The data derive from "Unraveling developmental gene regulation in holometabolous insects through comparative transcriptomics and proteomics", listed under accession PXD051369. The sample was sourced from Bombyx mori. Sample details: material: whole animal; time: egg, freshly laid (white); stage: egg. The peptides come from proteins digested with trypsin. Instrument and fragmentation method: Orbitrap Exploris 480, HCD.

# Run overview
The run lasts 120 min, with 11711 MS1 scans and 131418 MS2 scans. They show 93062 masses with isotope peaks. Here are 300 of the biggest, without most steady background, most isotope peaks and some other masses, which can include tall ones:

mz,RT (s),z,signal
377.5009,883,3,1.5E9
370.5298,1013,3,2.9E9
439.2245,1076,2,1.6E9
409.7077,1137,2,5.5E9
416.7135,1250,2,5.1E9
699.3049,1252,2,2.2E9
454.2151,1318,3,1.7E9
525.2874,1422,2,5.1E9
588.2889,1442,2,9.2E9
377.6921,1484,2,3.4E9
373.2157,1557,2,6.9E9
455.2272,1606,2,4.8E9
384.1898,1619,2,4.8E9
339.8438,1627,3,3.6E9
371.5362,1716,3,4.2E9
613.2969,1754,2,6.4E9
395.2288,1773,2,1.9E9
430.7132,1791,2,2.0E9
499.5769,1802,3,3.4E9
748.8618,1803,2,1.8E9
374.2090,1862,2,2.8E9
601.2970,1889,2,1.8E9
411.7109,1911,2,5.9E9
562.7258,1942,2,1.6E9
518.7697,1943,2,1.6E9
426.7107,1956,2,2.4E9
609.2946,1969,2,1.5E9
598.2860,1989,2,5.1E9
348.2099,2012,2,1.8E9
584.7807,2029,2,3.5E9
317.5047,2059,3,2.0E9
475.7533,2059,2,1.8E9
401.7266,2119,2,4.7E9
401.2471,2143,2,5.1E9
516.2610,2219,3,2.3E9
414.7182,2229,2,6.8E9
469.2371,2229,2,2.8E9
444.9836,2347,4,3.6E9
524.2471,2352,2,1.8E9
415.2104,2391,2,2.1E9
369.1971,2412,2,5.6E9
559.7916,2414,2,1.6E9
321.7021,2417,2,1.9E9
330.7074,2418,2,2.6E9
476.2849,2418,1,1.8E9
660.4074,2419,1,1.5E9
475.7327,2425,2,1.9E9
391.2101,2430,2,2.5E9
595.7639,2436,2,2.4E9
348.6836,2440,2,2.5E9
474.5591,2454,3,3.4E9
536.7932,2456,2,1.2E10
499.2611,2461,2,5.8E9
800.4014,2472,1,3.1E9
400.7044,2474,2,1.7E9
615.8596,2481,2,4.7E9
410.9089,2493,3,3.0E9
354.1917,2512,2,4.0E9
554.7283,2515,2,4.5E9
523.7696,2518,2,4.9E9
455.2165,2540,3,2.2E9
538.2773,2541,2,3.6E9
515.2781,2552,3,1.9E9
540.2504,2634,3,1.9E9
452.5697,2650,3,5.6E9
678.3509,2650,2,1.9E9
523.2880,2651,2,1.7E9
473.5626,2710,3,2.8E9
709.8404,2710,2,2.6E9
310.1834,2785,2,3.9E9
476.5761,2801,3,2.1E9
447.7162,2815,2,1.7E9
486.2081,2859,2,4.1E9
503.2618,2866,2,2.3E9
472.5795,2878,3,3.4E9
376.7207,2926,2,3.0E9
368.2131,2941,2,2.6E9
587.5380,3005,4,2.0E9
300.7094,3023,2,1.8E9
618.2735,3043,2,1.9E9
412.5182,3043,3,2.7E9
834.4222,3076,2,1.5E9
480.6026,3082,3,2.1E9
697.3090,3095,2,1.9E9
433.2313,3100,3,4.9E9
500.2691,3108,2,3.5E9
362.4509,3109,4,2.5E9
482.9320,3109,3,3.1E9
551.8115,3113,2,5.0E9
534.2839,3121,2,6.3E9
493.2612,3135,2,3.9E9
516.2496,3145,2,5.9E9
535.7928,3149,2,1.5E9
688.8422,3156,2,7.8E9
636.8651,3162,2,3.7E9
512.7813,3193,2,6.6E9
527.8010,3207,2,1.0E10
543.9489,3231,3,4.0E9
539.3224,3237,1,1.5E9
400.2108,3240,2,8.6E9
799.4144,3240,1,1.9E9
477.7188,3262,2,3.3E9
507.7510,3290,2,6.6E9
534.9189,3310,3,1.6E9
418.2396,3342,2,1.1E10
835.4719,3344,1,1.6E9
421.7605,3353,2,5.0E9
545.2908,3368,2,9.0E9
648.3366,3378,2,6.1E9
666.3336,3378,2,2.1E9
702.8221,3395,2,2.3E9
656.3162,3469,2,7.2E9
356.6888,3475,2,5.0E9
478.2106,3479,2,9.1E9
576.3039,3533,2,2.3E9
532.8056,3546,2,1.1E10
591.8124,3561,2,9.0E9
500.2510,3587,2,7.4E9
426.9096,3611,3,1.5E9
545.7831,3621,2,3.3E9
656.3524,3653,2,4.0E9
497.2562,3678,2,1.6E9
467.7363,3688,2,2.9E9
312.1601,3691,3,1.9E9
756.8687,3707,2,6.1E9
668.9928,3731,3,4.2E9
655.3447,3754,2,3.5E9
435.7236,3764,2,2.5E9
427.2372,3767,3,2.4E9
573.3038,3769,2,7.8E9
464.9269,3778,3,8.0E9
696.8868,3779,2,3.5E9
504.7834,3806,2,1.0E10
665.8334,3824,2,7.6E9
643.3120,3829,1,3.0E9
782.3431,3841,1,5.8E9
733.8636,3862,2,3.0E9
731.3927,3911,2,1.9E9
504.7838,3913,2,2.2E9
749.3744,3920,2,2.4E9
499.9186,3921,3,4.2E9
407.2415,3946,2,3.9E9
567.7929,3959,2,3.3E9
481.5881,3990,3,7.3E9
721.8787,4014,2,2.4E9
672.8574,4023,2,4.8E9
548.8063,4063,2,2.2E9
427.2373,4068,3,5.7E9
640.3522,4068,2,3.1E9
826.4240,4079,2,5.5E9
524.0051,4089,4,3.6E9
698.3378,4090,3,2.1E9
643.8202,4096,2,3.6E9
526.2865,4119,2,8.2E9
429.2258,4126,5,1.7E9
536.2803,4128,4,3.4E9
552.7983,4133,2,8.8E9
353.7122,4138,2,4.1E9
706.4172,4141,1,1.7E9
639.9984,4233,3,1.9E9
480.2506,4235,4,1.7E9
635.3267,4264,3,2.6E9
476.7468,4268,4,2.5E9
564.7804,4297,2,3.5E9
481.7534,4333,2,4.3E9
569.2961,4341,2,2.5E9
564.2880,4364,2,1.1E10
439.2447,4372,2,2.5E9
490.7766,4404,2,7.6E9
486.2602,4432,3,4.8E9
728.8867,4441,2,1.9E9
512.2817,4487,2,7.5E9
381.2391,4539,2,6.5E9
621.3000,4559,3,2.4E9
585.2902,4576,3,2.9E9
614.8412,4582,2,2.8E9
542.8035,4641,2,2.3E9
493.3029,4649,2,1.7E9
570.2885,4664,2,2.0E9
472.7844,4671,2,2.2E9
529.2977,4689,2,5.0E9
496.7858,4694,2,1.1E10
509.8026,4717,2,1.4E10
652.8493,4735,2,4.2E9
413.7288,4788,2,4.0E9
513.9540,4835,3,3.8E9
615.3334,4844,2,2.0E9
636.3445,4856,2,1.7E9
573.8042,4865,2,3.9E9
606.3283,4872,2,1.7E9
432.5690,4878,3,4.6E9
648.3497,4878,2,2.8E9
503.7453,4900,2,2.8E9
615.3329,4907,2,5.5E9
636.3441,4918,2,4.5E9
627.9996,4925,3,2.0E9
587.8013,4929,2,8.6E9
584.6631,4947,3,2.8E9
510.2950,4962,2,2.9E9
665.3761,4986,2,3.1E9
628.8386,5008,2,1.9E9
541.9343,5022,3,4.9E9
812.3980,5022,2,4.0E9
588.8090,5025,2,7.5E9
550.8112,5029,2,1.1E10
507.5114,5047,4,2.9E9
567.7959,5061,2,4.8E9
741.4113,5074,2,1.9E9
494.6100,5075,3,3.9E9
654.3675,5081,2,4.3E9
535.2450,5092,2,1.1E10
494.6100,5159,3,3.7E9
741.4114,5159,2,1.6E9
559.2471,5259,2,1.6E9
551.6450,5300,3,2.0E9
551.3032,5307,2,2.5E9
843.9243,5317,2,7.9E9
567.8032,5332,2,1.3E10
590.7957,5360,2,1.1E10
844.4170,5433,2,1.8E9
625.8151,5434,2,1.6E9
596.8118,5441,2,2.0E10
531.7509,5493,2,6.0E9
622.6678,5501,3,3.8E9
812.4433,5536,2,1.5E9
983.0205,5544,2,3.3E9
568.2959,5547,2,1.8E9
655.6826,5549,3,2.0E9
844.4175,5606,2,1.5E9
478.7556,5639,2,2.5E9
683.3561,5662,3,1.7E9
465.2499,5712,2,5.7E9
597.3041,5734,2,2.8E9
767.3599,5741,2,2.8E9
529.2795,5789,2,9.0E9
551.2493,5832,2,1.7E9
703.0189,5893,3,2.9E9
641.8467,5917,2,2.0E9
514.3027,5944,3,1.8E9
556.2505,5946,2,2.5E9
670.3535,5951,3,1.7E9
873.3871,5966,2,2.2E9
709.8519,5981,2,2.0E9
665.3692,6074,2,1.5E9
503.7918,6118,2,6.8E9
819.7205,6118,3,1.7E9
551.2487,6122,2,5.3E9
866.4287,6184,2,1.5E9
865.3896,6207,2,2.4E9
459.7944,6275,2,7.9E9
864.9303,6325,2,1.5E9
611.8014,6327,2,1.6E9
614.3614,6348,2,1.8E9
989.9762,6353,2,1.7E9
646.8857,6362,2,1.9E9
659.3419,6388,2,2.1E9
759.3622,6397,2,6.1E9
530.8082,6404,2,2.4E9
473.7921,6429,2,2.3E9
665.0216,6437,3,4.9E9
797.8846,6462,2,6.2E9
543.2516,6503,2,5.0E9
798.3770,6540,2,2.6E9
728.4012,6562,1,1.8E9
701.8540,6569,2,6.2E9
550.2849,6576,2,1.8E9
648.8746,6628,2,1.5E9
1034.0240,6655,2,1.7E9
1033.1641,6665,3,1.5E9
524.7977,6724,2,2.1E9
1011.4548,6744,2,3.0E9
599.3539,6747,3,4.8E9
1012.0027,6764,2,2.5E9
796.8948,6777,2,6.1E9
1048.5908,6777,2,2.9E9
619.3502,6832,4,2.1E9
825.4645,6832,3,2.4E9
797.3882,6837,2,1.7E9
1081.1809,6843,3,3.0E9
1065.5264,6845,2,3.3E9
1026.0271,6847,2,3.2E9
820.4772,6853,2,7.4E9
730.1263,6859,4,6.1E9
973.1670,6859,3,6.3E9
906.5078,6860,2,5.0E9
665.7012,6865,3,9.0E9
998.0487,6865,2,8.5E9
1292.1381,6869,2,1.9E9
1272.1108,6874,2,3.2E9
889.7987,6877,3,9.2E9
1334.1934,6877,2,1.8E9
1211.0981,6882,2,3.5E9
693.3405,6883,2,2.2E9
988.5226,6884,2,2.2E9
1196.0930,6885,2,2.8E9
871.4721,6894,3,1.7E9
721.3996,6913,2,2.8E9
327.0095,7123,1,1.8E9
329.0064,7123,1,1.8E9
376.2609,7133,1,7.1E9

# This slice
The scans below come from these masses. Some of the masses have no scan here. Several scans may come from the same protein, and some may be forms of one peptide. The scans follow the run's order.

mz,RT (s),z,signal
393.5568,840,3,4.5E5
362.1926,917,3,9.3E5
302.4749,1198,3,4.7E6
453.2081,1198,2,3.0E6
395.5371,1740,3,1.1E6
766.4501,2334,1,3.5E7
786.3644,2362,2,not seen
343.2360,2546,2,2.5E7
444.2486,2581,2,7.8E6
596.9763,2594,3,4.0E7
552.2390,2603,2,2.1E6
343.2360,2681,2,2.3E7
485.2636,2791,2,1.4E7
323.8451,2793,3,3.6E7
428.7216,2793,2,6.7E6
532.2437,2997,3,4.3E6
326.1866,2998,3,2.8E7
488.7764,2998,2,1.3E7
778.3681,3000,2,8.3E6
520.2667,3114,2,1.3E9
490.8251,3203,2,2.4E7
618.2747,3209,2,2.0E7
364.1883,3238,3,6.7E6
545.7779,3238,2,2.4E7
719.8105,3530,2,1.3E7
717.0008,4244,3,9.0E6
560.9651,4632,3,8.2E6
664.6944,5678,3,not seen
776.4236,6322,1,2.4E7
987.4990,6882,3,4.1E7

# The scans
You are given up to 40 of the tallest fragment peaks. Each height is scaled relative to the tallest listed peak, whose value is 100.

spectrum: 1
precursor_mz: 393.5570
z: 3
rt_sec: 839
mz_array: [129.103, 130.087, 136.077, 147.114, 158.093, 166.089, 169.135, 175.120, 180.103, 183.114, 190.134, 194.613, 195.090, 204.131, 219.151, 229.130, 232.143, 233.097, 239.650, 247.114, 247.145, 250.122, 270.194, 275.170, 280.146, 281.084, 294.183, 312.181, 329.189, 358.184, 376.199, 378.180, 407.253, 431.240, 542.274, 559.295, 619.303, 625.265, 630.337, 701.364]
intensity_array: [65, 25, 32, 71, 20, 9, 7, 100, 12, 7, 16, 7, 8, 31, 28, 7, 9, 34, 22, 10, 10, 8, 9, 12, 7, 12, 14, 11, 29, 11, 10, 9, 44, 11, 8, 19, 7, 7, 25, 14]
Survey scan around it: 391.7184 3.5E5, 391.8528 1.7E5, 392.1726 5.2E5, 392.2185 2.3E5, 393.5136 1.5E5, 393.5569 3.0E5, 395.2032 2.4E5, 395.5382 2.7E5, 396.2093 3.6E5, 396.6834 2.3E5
Candidates:
1. RLHAAAQQQR, 99%
From: Epidermal growth factor receptor substrate 15-like 1 (A0A8R2R4L5)
Ion assignments:
158.093 y1-NH3+
175.120 y1+
204.131 b3++
239.650 b4++
270.194 b2+
275.170 b5++
407.253 b3+
431.240 y3+
542.274 y4-NH3+
559.295 y4+
630.337 y5+
701.364 y6+

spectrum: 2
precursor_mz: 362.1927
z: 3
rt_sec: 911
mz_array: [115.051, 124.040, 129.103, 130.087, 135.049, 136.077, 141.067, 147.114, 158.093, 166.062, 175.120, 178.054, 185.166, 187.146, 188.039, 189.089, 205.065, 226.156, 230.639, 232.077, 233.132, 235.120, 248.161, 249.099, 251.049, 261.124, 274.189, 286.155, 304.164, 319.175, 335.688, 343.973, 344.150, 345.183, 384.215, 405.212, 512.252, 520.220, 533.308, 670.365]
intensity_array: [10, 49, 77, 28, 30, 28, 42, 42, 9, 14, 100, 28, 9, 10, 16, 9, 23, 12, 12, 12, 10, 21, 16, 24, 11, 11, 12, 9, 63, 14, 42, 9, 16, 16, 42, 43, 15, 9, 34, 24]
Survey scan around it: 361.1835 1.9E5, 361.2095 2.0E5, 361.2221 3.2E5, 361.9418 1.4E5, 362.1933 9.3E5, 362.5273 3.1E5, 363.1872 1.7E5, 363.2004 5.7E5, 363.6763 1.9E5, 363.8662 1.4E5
Candidates:
1. GM(+15.99)IPHKTER, 99%
From: Large ribosomal subunit protein uL13 (RpL13A, Q5UAS5)
Ion assignments:
141.067 b2-CH4SO+
158.093 y1-NH3+
175.120 y1+
205.065 b2+
286.155 y2-H2O+
304.164 y2+
335.688 y5++
384.215 y6++
405.212 y3+
533.308 y4+
670.365 y5+

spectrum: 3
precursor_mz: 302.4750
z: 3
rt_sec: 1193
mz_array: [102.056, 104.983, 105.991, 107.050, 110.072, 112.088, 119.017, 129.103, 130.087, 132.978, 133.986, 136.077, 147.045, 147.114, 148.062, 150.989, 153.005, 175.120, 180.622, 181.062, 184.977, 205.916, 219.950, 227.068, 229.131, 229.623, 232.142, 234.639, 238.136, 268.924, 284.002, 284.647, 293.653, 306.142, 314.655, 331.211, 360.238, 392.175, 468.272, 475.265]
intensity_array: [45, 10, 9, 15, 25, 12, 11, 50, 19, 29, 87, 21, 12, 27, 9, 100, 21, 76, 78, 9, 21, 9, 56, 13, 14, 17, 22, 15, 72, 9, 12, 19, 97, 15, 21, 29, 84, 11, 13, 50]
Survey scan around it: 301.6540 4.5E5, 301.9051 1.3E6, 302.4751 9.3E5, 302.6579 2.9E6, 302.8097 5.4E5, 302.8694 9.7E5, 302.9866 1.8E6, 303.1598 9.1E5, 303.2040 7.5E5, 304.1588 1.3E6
Candidates:
1. NYC(+57.02)HVGR, 99%
From: Large ribosomal subunit protein uL13 (RpL13A, Q5UAS5)
Ion assignments:
110.072 imm(H)
112.088 imm(R-NH3)
136.077 imm(Y)
175.120 y1+
232.142 y2+
234.639 y4++
306.142 y5-NH3++
314.655 y5++
331.211 y3+
468.272 y4+

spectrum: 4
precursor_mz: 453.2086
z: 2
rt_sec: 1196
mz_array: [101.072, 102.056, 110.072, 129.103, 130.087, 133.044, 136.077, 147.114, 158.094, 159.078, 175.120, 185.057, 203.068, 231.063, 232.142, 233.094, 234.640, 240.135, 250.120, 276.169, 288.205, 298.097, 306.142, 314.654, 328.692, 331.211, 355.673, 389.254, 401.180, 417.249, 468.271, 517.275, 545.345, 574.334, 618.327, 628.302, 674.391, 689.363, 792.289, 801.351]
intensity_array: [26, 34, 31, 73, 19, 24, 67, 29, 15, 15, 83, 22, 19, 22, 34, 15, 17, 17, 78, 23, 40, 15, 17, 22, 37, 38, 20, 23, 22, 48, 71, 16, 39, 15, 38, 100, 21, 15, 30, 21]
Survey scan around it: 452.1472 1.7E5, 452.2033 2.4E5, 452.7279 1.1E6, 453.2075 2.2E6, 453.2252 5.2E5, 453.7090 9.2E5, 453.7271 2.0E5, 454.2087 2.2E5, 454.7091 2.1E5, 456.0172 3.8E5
Same neutral mass as scan 3, at another charge and at about the same time. The peaks in common include that scan's y1+, y2+, y3+, y4+, y4++ and y5++.
Candidates:
1. NYC(+57.02)HVGR, 99%
From: Large ribosomal subunit protein uL13 (RpL13A, Q5UAS5)
Ion assignments:
110.072 imm(H)
133.044 imm(C(cam))
136.077 imm(Y)
158.094 y1-NH3+
175.120 y1+
232.142 y2+
234.640 y4++
250.120 a2+
298.097 int. C(+57.02)H
306.142 y5-NH3++
314.654 y5++
331.211 y3+
468.271 y4+
628.302 y5+

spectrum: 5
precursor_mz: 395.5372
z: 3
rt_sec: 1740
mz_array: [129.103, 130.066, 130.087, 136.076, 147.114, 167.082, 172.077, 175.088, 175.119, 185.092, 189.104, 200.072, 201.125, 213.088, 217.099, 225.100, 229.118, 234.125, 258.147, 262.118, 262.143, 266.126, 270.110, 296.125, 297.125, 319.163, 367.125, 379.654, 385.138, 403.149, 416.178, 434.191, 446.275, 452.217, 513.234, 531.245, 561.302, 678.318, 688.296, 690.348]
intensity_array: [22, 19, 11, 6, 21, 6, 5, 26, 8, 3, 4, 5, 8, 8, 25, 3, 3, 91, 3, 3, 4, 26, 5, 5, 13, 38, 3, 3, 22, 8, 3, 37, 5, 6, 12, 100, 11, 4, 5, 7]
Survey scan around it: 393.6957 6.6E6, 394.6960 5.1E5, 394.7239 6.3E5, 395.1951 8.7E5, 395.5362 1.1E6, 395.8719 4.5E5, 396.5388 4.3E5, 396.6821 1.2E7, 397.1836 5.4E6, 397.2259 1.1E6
Candidates: unidentified

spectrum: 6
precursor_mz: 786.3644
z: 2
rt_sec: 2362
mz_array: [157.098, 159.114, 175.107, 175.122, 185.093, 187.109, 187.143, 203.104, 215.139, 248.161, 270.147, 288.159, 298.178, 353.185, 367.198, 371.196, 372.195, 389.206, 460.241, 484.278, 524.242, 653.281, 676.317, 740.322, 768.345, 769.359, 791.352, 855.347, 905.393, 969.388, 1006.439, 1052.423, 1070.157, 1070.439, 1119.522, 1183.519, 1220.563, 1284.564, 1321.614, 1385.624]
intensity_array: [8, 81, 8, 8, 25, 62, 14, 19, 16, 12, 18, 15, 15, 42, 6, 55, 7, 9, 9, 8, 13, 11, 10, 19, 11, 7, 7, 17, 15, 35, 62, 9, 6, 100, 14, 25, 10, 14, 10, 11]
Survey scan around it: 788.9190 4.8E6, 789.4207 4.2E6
Candidates:
1. SVTTITNDSEM(+15.99)ETK, 99%
From: Lipocalin/cytosolic fatty-acid binding domain-containing protein (A0A8R1WQ37)
Ion assignments:
159.114 a2+
175.107 int. TT-CO
185.093 int. TT-H2O
187.109 b2+
203.104 int. TT
215.139 int. TI
248.161 y2+
270.147 b3-H2O+
288.159 b3+
371.196 b4-H2O+
389.206 b4+
460.241 y4-CH4SO+
484.278 b5-H2O+
524.242 y4+
653.281 y5+
676.317 y6-CH4SO+
740.322 y6+
791.352 y7-CH4SO+
855.347 y7+
905.393 y8-CH4SO+
969.388 y8+
1006.439 y9-CH4SO+
1052.423 y9-H2O+
1070.439 y9+
1119.522 y10-CH4SO+
1183.519 y10+
1284.564 y11+
1321.614 y12-CH4SO+
1385.624 y12+

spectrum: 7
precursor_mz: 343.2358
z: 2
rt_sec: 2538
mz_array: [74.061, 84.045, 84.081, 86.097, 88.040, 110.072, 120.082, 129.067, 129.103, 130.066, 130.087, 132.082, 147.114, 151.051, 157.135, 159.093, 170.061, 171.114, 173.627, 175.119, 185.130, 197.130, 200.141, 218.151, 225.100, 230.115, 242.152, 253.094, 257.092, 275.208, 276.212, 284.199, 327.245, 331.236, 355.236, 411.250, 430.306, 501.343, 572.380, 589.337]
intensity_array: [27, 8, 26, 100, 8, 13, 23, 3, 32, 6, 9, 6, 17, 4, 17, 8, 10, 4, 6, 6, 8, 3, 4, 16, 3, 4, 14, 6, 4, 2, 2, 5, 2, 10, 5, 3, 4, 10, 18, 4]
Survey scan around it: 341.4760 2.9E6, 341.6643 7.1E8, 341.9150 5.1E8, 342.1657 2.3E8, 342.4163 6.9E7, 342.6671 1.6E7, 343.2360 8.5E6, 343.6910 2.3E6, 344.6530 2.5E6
Candidates:
1. IAAVIAK, 50%
2. LAAVIAK, 50%
The sequence fits with Ile and with Leu.
From: Large ribosomal subunit protein uL13 (RpL13A, Q5UAS5)
Ion assignments for the leading candidate:
84.081 imm(K-NH3)
86.097 imm(L/I)
129.103 y1-H2O+
130.087 y1-NH3+
147.114 y1+
157.135 a2+
171.114 int. AV
185.130 b2+
200.141 y2-H2O+
218.151 y2+
242.152 int. AAV
284.199 int. AVI
331.236 y3+
355.236 b4+
430.306 y4+
501.343 y5+
572.380 y6+

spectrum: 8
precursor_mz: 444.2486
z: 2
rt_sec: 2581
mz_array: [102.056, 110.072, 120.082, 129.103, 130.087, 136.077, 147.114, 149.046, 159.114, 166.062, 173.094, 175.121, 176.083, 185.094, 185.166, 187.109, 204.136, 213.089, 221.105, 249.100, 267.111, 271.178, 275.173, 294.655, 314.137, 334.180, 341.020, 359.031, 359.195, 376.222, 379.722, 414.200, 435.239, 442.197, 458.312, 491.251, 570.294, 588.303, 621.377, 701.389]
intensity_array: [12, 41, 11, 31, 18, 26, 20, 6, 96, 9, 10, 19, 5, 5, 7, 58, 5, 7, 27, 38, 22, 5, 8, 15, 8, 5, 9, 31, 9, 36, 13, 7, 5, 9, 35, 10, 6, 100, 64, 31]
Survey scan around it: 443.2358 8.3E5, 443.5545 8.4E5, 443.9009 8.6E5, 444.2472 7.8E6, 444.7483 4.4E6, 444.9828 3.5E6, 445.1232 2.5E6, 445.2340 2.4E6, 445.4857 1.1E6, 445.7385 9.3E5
Candidates:
1. SVIPDTGAK, 98%
From: Lipocalin/cytosolic fatty-acid binding domain-containing protein (A0A8R1WQ37)
Ion assignments:
129.103 y1-H2O+
130.087 y1-NH3+
147.114 y1+
159.114 a2+
185.094 int. PD-CO
187.109 b2+
213.089 int. PD
275.173 y3+
294.655 y6++
314.137 int. PDT
359.195 y4-NH3+
376.222 y4+
435.239 precursor-H2O++
442.197 int. PDTGA
491.251 y5+
570.294 y6-H2O+
588.303 y6+
701.389 y7+

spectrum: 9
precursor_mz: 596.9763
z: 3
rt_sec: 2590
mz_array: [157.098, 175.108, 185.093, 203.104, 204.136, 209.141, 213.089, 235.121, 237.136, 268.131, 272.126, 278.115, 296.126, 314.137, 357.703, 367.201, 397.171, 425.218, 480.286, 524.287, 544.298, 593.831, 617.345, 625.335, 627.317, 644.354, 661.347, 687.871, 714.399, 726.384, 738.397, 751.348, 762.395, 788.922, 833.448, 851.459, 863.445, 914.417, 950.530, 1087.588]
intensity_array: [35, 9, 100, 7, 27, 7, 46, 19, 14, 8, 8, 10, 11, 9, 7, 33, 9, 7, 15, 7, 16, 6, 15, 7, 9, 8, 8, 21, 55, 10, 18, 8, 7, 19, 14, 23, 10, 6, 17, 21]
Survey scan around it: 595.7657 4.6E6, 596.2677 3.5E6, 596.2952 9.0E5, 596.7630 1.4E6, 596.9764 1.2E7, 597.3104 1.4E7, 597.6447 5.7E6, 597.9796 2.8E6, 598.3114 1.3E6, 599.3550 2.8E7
Candidates: no reliable match

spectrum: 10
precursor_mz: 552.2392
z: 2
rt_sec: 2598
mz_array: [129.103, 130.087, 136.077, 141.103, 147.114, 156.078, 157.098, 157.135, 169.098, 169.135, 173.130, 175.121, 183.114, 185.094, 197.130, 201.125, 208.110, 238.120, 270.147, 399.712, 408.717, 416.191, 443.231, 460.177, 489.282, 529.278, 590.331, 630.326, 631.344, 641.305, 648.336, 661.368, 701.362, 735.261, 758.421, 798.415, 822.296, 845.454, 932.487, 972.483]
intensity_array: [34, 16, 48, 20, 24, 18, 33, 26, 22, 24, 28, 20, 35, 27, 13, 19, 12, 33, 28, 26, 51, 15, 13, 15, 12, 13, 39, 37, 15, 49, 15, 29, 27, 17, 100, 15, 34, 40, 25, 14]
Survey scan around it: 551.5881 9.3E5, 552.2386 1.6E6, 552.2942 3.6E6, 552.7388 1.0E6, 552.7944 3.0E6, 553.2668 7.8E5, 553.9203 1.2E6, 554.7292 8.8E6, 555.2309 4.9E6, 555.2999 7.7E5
Candidates:
1. ALPSGYEDDH, 75%
From: Cytochrome c oxidase subunit (A9XIJ9), if the peptide is right
Ion assignments:
136.077 imm(Y)
156.078 y1+
157.135 a2+
460.177 y8++
735.261 y6+
822.296 y7+

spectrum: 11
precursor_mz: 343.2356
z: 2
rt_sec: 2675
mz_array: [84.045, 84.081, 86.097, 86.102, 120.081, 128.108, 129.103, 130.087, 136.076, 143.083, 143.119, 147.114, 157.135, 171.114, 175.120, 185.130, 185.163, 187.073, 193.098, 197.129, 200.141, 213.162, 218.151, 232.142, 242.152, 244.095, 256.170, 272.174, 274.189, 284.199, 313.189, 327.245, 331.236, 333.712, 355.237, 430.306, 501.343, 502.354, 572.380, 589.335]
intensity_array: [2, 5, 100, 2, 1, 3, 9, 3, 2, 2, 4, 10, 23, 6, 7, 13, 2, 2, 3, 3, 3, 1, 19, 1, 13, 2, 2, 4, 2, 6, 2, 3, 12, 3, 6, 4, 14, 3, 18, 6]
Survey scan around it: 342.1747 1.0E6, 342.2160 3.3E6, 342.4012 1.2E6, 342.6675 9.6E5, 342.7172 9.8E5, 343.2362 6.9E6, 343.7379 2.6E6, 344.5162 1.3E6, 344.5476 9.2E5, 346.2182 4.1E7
Candidates:
1. IAAVIAK, 45%
2. LAAVIAK, 45%
The sequence fits with Ile and with Leu.
From: Large ribosomal subunit protein uL13 (RpL13A, Q5UAS5)
Ion assignments for the leading candidate:
84.081 imm(K-NH3)
86.097 imm(L/I)
129.103 y1-H2O+
130.087 y1-NH3+
143.083 int. AA
143.119 int. AV-CO
147.114 y1+
157.135 a2+
171.114 int. AV
185.130 b2+
200.141 y2-H2O+
213.162 int. VI
218.151 y2+
242.152 int. AAV
256.170 b3+
284.199 int. AVI
331.236 y3+
355.237 b4+
430.306 y4+
501.343 y5+
572.380 y6+

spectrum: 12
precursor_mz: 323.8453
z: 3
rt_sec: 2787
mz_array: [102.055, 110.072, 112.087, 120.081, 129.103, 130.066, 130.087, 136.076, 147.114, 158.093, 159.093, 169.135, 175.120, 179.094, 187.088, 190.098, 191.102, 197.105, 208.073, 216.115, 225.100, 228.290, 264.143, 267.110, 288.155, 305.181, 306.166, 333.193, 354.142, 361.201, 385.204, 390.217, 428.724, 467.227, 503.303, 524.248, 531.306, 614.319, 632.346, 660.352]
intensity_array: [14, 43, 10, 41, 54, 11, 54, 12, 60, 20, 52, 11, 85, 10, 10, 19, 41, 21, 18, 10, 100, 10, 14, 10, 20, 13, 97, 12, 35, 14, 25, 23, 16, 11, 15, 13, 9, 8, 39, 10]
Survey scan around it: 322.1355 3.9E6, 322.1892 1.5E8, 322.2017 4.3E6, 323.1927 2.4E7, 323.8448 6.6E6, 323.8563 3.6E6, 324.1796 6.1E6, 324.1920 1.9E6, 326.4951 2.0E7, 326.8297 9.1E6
Candidates:
1. LSHEIGWK, 99%
From: Large ribosomal subunit protein uL13 (RpL13A, Q5UAS5)
Ion assignments:
102.055 imm(E)
110.072 imm(H)
129.103 y1-H2O+
130.087 y1-NH3+
147.114 y1+
159.093 imm(W)
333.193 y2+
354.142 int. SHE
385.204 y6++
390.217 y3+
428.724 y7++
467.227 b4+
503.303 y4+
632.346 y5+

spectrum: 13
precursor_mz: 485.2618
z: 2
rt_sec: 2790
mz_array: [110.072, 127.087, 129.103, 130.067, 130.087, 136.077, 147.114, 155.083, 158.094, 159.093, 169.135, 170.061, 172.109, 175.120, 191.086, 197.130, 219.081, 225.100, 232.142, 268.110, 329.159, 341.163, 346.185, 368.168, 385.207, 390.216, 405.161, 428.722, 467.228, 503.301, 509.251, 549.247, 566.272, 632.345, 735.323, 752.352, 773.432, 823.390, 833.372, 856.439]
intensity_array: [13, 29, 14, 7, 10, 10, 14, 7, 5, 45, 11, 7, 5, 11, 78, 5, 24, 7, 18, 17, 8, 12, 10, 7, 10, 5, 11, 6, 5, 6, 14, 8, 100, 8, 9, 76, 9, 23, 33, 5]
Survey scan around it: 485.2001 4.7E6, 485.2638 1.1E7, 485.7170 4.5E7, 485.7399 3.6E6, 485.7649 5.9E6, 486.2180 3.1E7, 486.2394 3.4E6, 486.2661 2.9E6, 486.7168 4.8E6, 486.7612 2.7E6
The same neutral mass as scan 12, at another charge and at about the same time. Shared peaks include scan 12's b4+, y1+, y3+, y4+, y5+, y6++ and y7++.
Candidates:
1. LSHEIGWK, 99%
From: Large ribosomal subunit protein uL13 (RpL13A, Q5UAS5)
Ion assignments:
110.072 imm(H)
129.103 y1-H2O+
130.087 y1-NH3+
147.114 y1+
159.093 imm(W)
385.207 y6++
390.216 y3+
428.722 y7++
467.228 b4+
503.301 y4+
632.345 y5+
856.439 y7+

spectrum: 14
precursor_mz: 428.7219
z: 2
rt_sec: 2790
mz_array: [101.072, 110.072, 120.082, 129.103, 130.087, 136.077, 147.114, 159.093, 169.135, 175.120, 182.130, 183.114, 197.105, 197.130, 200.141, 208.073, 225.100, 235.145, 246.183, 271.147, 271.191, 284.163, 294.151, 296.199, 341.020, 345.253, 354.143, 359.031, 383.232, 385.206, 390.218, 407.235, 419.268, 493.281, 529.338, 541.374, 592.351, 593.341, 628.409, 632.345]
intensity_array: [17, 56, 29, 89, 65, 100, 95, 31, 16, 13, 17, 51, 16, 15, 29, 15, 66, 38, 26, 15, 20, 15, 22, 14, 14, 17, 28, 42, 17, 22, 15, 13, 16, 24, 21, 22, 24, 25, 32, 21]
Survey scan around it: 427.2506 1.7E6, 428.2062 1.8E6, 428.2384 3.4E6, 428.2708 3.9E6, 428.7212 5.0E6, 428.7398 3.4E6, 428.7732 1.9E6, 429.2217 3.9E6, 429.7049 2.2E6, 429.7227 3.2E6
Relative to scan 13, this peptide measures about 113.08 Da lighter. The two peak together, so the shorter may have broken off the longer in the ion source. Recurring here: scan 13's y1+, y3+, y5+ and y6++. Shifted by that mass: scan 13's b4+ to 354.143 (b3+ here).
Candidates:
1. SHEIGWK, 98%
From: Large ribosomal subunit protein uL13 (RpL13A, Q5UAS5)
Ion assignments:
110.072 imm(H)
129.103 y1-H2O+
130.087 y1-NH3+
147.114 y1+
159.093 imm(W)
197.105 a2+
225.100 b2+
354.143 b3+
385.206 y6++
390.218 y3+
632.345 y5+

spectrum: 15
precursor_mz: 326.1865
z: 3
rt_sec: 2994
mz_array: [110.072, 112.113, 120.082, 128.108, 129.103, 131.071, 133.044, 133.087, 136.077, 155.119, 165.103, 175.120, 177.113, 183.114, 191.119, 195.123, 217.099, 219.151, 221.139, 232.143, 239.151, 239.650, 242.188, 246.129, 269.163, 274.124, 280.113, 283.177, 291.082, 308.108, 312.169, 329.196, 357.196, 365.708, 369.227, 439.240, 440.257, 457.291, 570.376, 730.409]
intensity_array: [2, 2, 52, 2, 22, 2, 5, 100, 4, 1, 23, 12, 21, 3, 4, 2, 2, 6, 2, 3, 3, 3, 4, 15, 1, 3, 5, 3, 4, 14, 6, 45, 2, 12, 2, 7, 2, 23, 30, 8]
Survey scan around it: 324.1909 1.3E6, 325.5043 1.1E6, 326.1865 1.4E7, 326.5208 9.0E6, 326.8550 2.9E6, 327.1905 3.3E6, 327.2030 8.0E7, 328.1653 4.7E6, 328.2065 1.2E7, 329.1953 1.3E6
Candidates:
1. VFC(+57.02)LKPGR, 99%
From: Large ribosomal subunit protein uL13 (RpL13A, Q5UAS5)
Ion assignments:
120.082 imm(F)
133.044 imm(C(cam))
165.103 y3++
175.120 y1+
219.151 a2+
232.143 y2+
242.188 int. LK
246.129 int. C(+57.02)L-CO
274.124 int. C(+57.02)L
280.113 int. FC(+57.02)-CO
283.177 int. KPG
308.108 int. FC(+57.02)
312.169 y3-NH3+
329.196 y3+
357.196 y6-NH3++
365.708 y6++
439.240 y7++
457.291 y4+
570.376 y5+
730.409 y6+

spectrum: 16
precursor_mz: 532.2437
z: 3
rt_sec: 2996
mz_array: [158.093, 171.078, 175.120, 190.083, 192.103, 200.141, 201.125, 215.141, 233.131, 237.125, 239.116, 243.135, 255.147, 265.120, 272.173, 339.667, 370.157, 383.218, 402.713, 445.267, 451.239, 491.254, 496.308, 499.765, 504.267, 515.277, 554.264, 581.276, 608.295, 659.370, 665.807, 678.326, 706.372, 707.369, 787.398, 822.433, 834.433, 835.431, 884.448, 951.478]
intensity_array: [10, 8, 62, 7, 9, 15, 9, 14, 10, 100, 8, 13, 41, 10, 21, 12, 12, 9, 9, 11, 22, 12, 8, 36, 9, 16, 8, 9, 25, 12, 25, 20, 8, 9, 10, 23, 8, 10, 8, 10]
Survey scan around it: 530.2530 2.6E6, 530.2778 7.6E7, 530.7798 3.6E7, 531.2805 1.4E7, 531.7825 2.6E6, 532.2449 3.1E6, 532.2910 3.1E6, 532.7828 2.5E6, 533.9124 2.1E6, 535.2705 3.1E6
Candidates:
1. TYDGC(+57.02)PPPFDNRR, 99%
From: Large ribosomal subunit protein uL13 (RpL13A, Q5UAS5)
Ion assignments:
158.093 y1-NH3+
175.120 y1+
237.125 a2+
265.120 b2+
402.713 y6++
445.267 y3+
451.239 y7++
491.254 y8-NH3++
499.765 y8++
554.264 int. PPPFD
608.295 y10++
665.807 y11++
707.369 y5+
787.398 y6-NH3+
884.448 y7-NH3+

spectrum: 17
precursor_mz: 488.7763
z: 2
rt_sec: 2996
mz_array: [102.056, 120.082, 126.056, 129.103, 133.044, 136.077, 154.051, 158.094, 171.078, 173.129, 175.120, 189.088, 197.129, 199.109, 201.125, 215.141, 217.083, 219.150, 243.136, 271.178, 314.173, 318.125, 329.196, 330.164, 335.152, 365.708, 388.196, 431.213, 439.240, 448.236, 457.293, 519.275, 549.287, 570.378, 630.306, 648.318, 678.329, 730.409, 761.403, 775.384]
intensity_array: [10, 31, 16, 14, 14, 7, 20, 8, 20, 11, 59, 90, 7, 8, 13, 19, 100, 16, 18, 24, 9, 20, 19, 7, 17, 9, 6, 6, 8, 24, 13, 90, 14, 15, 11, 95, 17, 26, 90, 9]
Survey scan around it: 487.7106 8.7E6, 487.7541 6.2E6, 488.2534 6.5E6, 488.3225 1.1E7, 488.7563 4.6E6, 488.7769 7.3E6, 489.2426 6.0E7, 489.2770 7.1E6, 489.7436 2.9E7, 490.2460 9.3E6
The same neutral mass as scan 15, at another charge and at about the same time. Recurring here: that scan's y1+, y3+, y4+, y5+, y6+, y6++ and y7++.
Candidates:
1. VFC(+57.02)LKPGR, 99%
From: Large ribosomal subunit protein uL13 (RpL13A, Q5UAS5)
Ion assignments:
120.082 imm(F)
133.044 imm(C(cam))
158.094 y1-NH3+
175.120 y1+
219.150 a2+
329.196 y3+
365.708 y6++
439.240 y7++
457.293 y4+
549.287 int. FC(+57.02)LK
570.378 y5+
730.409 y6+
Probable second peptide in the scan: SELEAIC(+57.02)R, charge 2, m/z 489.24; its peaks: b2+ 217.083, y2+ 335.152, y3+ 448.236, y4+ 519.275, y5+ 648.318, y6+ 761.403

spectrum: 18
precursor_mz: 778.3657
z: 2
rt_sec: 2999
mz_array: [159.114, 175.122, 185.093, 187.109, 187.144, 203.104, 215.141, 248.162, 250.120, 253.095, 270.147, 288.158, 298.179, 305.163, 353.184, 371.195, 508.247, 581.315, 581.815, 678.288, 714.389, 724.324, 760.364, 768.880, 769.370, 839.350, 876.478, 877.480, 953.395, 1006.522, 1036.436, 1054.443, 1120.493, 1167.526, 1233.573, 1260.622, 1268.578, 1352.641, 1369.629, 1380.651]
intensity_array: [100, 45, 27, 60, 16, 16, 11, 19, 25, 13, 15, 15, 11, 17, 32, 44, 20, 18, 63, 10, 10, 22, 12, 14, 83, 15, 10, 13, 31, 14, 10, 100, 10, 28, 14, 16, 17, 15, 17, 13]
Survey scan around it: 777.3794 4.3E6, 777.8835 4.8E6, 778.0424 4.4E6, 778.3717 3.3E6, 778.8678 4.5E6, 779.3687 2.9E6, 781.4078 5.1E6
Against scan 6, this peptide measures about 16.00 Da lighter. Recurring here: that scan's b2+, b3+ and y2+. Moved by the same mass: scan 6's y4+ to 508.247, y6+ to 724.324, y7+ to 839.350, y8+ to 953.395, y9+ to 1054.443.
Candidates:
1. SVTTITNDSEMETK, 99%
From: Lipocalin/cytosolic fatty-acid binding domain-containing protein (A0A8R1WQ37)
Ion assignments:
159.114 a2+
185.093 int. TT-H2O
187.109 b2+
187.144 int. TI-CO
203.104 int. TT
215.141 int. TI
248.162 y2+
270.147 b3-H2O+
288.158 b3+
371.195 b4-H2O+
508.247 y4+
724.324 y6+
839.350 y7+
953.395 y8+
1036.436 y9-H2O+
1054.443 y9+
1167.526 y10+
1268.578 y11+
1369.629 y12+

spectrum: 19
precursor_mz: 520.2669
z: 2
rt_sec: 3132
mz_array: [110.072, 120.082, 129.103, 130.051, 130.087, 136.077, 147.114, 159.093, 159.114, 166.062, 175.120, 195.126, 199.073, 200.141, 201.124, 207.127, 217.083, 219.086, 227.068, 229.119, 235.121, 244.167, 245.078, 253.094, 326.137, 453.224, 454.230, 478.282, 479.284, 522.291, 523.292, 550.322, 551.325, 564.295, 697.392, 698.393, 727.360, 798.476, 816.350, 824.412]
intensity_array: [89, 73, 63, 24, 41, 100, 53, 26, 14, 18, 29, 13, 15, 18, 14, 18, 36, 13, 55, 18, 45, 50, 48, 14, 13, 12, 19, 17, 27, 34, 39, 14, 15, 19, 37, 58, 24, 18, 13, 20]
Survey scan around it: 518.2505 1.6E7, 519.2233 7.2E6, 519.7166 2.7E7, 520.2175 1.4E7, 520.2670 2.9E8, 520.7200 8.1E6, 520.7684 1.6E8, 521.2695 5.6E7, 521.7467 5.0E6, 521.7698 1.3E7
Candidates: no confident match

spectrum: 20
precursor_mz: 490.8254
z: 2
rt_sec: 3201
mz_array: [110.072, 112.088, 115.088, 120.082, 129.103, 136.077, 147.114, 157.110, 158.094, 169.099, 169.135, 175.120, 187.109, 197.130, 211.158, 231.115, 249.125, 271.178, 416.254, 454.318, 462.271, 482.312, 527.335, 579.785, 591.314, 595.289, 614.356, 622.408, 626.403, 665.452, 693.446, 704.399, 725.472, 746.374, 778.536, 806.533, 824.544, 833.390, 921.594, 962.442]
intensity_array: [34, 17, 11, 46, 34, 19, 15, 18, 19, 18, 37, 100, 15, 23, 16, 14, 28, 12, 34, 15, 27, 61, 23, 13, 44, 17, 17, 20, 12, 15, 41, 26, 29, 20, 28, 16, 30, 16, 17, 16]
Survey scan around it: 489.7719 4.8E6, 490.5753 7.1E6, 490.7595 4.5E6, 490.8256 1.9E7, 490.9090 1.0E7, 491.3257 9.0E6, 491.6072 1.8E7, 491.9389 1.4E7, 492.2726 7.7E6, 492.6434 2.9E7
Candidates:
1. RVVVPAALR, 99%
From: Large ribosomal subunit protein uL13 (RpL13A, Q5UAS5)
Ion assignments:
112.088 imm(R-NH3)
157.110 y1-H2O+
158.094 y1-NH3+
175.120 y1+
271.178 y2-NH3+
454.318 b4+
482.312 precursor-NH3++
527.335 y5+
622.408 b6+
626.403 y6+
665.452 a7+
693.446 b7+
725.472 y7+
778.536 a8+
806.533 b8+
824.544 y8+

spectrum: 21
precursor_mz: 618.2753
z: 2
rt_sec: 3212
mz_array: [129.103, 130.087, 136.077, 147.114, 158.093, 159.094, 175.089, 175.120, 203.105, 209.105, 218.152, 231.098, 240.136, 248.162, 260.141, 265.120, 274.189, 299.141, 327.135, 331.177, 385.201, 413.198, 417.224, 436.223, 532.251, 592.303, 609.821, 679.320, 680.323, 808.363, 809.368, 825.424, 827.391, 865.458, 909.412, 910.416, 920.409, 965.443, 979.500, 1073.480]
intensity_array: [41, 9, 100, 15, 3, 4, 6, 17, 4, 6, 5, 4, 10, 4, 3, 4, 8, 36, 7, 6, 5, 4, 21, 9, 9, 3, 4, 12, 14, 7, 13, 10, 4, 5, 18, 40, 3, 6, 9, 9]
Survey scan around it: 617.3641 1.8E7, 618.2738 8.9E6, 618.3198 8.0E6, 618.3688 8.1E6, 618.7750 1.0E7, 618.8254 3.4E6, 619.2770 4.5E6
Candidates:
1. YYTEFDAGNR, 99%
From: CathD (692768, Q4U5S3)
Ion assignments:
136.077 imm(Y)
158.093 y1-NH3+
175.120 y1+
203.105 int. TE-CO
231.098 int. TE
265.120 int. YT
299.141 a2+
327.135 b2+
417.224 y4+
532.251 y5+
679.320 y6+
808.363 y7+
909.412 y8+

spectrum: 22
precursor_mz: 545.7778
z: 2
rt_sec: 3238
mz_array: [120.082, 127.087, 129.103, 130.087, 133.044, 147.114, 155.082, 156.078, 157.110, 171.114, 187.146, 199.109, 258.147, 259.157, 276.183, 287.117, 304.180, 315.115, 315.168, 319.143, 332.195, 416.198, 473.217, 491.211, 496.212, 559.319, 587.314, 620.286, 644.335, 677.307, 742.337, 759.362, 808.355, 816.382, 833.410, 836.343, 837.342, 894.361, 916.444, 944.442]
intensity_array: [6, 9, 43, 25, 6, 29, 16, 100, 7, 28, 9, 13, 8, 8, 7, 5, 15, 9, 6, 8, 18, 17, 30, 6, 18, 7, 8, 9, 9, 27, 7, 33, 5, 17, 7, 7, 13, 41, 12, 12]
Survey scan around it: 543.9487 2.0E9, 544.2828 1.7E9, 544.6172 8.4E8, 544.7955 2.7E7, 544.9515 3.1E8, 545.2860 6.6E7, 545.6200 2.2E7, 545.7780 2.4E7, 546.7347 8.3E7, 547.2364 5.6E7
Candidates:
1. RFPWGDGQK, 99%
From: Cytochrome c oxidase subunit (A9XIJ9)
Ion assignments:
120.082 imm(F)
129.103 y1-H2O+
130.087 y1-NH3+
147.114 y1+
258.147 y2-NH3+
276.183 a2+
304.180 b2+
315.168 y3-NH3+
332.195 y3+
559.319 a4+
587.314 b4+
644.335 b5+
742.337 b6-NH3+
759.362 b6+
816.382 b7+
916.444 y8-H2O+
944.442 b8+
Probable second peptide in the scan: TPGC(+57.02)GFGPYH, charge 2, m/z 546.73; its peaks: y1+ 156.078, b2+ 199.109, y2+ 319.143, y3+ 416.198, y4+ 473.217, y5+ 620.286, y6+ 677.307, y7+ 837.342, y8+ 894.361

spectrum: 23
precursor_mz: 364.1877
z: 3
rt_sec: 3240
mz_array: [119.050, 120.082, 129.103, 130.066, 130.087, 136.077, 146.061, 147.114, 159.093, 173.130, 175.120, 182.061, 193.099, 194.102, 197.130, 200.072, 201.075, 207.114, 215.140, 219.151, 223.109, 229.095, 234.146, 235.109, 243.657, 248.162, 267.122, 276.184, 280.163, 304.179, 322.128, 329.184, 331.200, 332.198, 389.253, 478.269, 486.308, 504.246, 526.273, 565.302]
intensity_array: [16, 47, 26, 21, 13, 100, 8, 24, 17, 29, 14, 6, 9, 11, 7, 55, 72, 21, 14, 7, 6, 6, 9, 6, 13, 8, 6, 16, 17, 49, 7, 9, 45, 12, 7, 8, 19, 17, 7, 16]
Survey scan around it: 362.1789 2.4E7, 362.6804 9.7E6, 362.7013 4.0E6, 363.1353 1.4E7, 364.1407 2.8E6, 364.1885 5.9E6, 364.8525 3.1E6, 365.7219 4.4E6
Same neutral mass as scan 22, at another charge and at about the same time. The peaks in common include that scan's b2+, y1+ and y3+.
Candidates:
1. RFPWGDGQK, 95%
From: Cytochrome c oxidase subunit (A9XIJ9)
Ion assignments:
120.082 imm(F)
129.103 y1-H2O+
130.087 y1-NH3+
147.114 y1+
159.093 imm(W)
276.184 a2+
304.179 b2+
332.198 y3+
504.246 y5+

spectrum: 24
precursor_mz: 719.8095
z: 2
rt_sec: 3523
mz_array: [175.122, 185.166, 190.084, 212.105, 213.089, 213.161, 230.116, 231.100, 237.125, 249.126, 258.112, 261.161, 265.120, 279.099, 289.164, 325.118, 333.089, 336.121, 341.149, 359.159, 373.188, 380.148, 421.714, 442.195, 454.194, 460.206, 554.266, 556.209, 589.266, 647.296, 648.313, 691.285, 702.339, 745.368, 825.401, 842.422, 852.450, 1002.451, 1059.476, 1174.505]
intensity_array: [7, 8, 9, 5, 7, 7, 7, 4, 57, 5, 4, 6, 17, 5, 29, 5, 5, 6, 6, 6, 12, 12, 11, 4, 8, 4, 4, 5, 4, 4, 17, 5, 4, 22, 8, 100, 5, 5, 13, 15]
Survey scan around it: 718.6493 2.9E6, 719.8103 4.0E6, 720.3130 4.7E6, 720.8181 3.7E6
Against scan 16, this peptide measures about 156.10 Da lighter. Shared peaks include scan 16's b2+ and y1+. Moved by the same mass, divided by the ion's charge: that scan's y3+ to 289.164 (y2+ here), y7++ to 373.188 (y6++ here), y8++ to 421.714 (y7++ here).
Candidates:
1. TYDGC(+57.02)PPPFDNR, 99%
From: Large ribosomal subunit protein uL13 (RpL13A, Q5UAS5)
Ion assignments:
175.122 y1+
237.125 a2+
265.120 b2+
279.099 int. YD
289.164 y2+
333.089 int. DGC(+57.02)
336.121 int. YDG
373.188 y6++
380.148 b3+
421.714 y7++
554.266 int. PPPFD
648.313 y5+
745.368 y6+
825.401 y7-NH3+
842.422 y7+
1002.451 y8+
1059.476 y9+
1174.505 y10+

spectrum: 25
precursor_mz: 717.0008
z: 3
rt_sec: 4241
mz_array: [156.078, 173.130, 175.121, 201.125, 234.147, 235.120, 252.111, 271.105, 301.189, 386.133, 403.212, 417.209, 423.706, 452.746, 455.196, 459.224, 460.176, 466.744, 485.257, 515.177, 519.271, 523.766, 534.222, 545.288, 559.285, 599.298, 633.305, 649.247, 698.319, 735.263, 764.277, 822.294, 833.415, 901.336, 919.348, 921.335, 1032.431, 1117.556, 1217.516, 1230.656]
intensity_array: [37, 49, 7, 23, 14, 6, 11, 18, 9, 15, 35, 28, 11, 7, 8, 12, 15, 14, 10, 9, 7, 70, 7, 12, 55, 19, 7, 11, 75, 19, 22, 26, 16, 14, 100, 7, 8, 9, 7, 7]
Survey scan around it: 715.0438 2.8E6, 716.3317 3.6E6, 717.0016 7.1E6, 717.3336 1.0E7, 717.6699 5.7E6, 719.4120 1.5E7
Candidates:
1. SLFHNPHVNALPSGYEDDH, 99%
From: Cytochrome c oxidase subunit (A9XIJ9)
Ion assignments:
156.078 y1+
173.130 a2+
201.125 b2+
235.120 int. PH
252.111 int. HN
271.105 y2+
386.133 y3+
417.209 b7++
460.176 y8++
466.744 b8++
485.257 b4+
515.177 y4+
519.271 int. PHVNA
523.766 b9++
534.222 int. PSGYE
559.285 b10++
599.298 b5+
649.247 int. PSGYED
735.263 y6+
822.294 y7+
833.415 b7+
901.336 y8-H2O+
919.348 y8+
1032.431 y9+
1117.556 b10+
1217.516 y11+
1230.656 b11+

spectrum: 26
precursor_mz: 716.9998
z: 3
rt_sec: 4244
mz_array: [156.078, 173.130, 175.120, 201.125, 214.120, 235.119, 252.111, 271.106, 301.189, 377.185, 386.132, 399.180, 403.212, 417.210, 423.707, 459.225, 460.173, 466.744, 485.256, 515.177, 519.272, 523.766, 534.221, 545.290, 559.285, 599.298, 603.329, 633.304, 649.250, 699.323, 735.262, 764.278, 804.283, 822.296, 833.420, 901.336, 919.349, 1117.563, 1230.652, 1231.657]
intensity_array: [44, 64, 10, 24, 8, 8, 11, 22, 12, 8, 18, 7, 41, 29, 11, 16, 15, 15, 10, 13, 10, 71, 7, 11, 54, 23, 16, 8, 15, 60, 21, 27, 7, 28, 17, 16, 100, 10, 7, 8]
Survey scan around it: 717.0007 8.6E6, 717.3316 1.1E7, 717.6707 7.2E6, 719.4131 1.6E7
Same precursor as scan 25 and at about the same time. Recurring here: that scan's b11+, y1+, y2+, y3+, y4+, y6+, y7+ and y8+.
Candidates:
1. SLFHNPHVNALPSGYEDDH, 99%
From: Cytochrome c oxidase subunit (A9XIJ9)
Ion assignments:
156.078 y1+
173.130 a2+
201.125 b2+
214.120 int. VN
235.119 int. PH
252.111 int. HN
271.106 y2+
386.132 y3+
399.180 int. FHN
417.210 b7++
466.744 b8++
485.256 b4+
515.177 y4+
519.272 int. PHVNA
523.766 b9++
534.221 int. PSGYE
559.285 b10++
599.298 b5+
649.250 int. PSGYED
735.262 y6+
804.283 y7-H2O+
822.296 y7+
901.336 y8-H2O+
919.349 y8+
1117.563 b10+
1230.652 b11+
1231.657 b11+ isotope

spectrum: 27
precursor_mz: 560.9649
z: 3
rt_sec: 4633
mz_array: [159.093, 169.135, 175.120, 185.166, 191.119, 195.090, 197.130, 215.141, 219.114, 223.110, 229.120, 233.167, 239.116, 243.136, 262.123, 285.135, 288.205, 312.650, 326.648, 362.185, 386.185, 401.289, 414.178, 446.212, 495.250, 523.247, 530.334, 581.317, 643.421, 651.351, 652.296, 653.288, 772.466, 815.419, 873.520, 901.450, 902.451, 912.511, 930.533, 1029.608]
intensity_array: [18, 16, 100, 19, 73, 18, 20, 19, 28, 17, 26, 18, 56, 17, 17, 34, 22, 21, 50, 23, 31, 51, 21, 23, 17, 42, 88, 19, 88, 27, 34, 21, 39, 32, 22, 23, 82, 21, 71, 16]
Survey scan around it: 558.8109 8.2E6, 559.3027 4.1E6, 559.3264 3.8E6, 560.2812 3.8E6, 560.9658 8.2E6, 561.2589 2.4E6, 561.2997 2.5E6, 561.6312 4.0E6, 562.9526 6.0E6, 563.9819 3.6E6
Candidates:
1. THFHEVGTELELLR, 99%
From: CathD (692768, Q4U5S3)
Ion assignments:
175.120 y1+
215.141 int. EL-CO
229.120 int. EV
239.116 b2+
243.136 int. EL
262.123 b4++
285.135 int. HF
288.205 y2+
326.648 b5++
386.185 b3+
401.289 y3+
414.178 int. FHE
446.212 b8-H2O++
495.250 a4+
523.247 b4+
530.334 y4+
643.421 y5+
652.296 b5+
772.466 y6+
873.520 y7+
912.511 y8-H2O+
930.533 y8+
1029.608 y9+

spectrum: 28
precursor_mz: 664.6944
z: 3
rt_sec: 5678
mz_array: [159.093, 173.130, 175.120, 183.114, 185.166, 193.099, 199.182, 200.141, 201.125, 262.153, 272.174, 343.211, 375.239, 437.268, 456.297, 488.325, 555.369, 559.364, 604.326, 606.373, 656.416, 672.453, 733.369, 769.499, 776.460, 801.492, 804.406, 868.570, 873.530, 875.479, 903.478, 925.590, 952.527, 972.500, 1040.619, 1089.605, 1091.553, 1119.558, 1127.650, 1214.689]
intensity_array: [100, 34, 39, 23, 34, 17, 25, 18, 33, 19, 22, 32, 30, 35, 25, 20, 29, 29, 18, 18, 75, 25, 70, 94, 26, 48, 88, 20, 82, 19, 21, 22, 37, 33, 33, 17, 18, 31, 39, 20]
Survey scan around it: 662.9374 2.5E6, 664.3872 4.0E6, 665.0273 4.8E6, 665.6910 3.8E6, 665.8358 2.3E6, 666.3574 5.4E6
Candidates:
1. RQTFAEAVSEPGLAFVAAK, 90%
From: CathD (692768, Q4U5S3)
Ion assignments:
200.141 y2-H2O+
201.125 y2-NH3+
437.268 y9++
604.326 b5+
606.373 y6+
733.369 b6+
804.406 b7+
873.530 y9+
875.479 a8+
903.478 b8+
972.500 b9-H2O+
1089.605 y11+
1091.553 a10+
1119.558 b10+
Probable second peptide in the scan: LSSDGVLTVIAPR, charge 2, m/z 664.39; its peaks: y1+ 175.120, y2+ 272.174, y3+ 343.211, y4+ 456.297, y5+ 555.369, y6+ 656.416, y7+ 769.499, y8+ 868.570, y9+ 925.590, y10+ 1040.619, y11+ 1127.650, y12+ 1214.689

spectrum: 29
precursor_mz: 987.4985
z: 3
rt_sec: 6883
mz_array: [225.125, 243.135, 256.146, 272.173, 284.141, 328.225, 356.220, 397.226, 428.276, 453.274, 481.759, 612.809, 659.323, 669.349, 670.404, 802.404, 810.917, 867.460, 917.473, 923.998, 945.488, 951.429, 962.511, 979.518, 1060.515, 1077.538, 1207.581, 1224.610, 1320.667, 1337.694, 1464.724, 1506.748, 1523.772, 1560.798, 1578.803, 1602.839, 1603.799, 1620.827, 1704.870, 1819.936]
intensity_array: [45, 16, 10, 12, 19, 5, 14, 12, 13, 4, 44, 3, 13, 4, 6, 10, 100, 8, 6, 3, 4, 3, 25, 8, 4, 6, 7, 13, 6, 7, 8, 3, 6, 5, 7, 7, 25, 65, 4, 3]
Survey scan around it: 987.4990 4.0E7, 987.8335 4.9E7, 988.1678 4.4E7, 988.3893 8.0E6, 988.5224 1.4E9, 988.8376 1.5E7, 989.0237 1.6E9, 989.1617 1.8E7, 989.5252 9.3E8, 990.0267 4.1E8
Candidates: unidentified

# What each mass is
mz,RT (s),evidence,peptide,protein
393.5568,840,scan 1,RLHAAAQQQR,Epidermal growth factor receptor substrate 15-like 1 (A0A8R2R4L5)
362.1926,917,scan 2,GM(+15.99)IPHKTER,RpL13A
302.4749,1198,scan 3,NYC(+57.02)HVGR,RpL13A
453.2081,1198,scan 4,NYC(+57.02)HVGR,RpL13A
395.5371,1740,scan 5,no label,-
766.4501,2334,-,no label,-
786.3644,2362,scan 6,SVTTITNDSEM(+15.99)ETK,Lipocalin/cytosolic fatty-acid binding domain-containing protein (A0A8R1WQ37)
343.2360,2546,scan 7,IAAVIAK (I or L uncertain),RpL13A
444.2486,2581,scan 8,SVIPDTGAK,Lipocalin/cytosolic fatty-acid binding domain-containing protein (A0A8R1WQ37)
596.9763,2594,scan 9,no label,-
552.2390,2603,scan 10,ALPSGYEDDH (uncertain),"Cytochrome c oxidase subunit (A9XIJ9), if the peptide is right"
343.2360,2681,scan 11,IAAVIAK (I or L uncertain),RpL13A
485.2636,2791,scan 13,LSHEIGWK,RpL13A
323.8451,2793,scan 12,LSHEIGWK,RpL13A
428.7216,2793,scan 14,SHEIGWK,RpL13A
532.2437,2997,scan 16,TYDGC(+57.02)PPPFDNRR,RpL13A
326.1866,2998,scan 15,VFC(+57.02)LKPGR,RpL13A
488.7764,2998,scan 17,VFC(+57.02)LKPGR,RpL13A
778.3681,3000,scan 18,SVTTITNDSEMETK,Lipocalin/cytosolic fatty-acid binding domain-containing protein (A0A8R1WQ37)
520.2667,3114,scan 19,no label,-
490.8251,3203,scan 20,RVVVPAALR,RpL13A
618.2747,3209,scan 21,YYTEFDAGNR,CathD (Q4U5S3)
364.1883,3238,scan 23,RFPWGDGQK,Cytochrome c oxidase subunit (A9XIJ9)
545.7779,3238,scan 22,RFPWGDGQK,Cytochrome c oxidase subunit (A9XIJ9)
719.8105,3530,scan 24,TYDGC(+57.02)PPPFDNR,RpL13A
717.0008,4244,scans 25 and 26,SLFHNPHVNALPSGYEDDH,Cytochrome c oxidase subunit (A9XIJ9)
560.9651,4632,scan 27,THFHEVGTELELLR,CathD (Q4U5S3)
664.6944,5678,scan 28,RQTFAEAVSEPGLAFVAAK,CathD (Q4U5S3)
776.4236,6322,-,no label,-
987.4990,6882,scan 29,no label,-

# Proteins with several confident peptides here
- Scans 2, 3, 4, 7, 11, 12, 13, 14, 15, 16, 17, 20 and 24: 9 peptides of Large ribosomal subunit protein uL13 (RpL13A, Q5UAS5). These scans cover residues 21-27, 88-96 and 106-150 of its 204 residues.
- Scans 6, 8 and 18: 2 peptides of Lipocalin/cytosolic fatty-acid binding domain-containing protein (A0A8R1WQ37). These scans cover residues 81-103 of its 136 residues.
- Scans 21, 27 and 28: 3 peptides of CathD (692768, Q4U5S3). These scans cover residues 32-45, 152-170 and 367-376 of its 384 residues.
- Scans 22, 23, 25 and 26: 2 peptides of Cytochrome c oxidase subunit (A9XIJ9). These scans cover residues 81-108 of its 108 residues. Scan 10 may belong here too.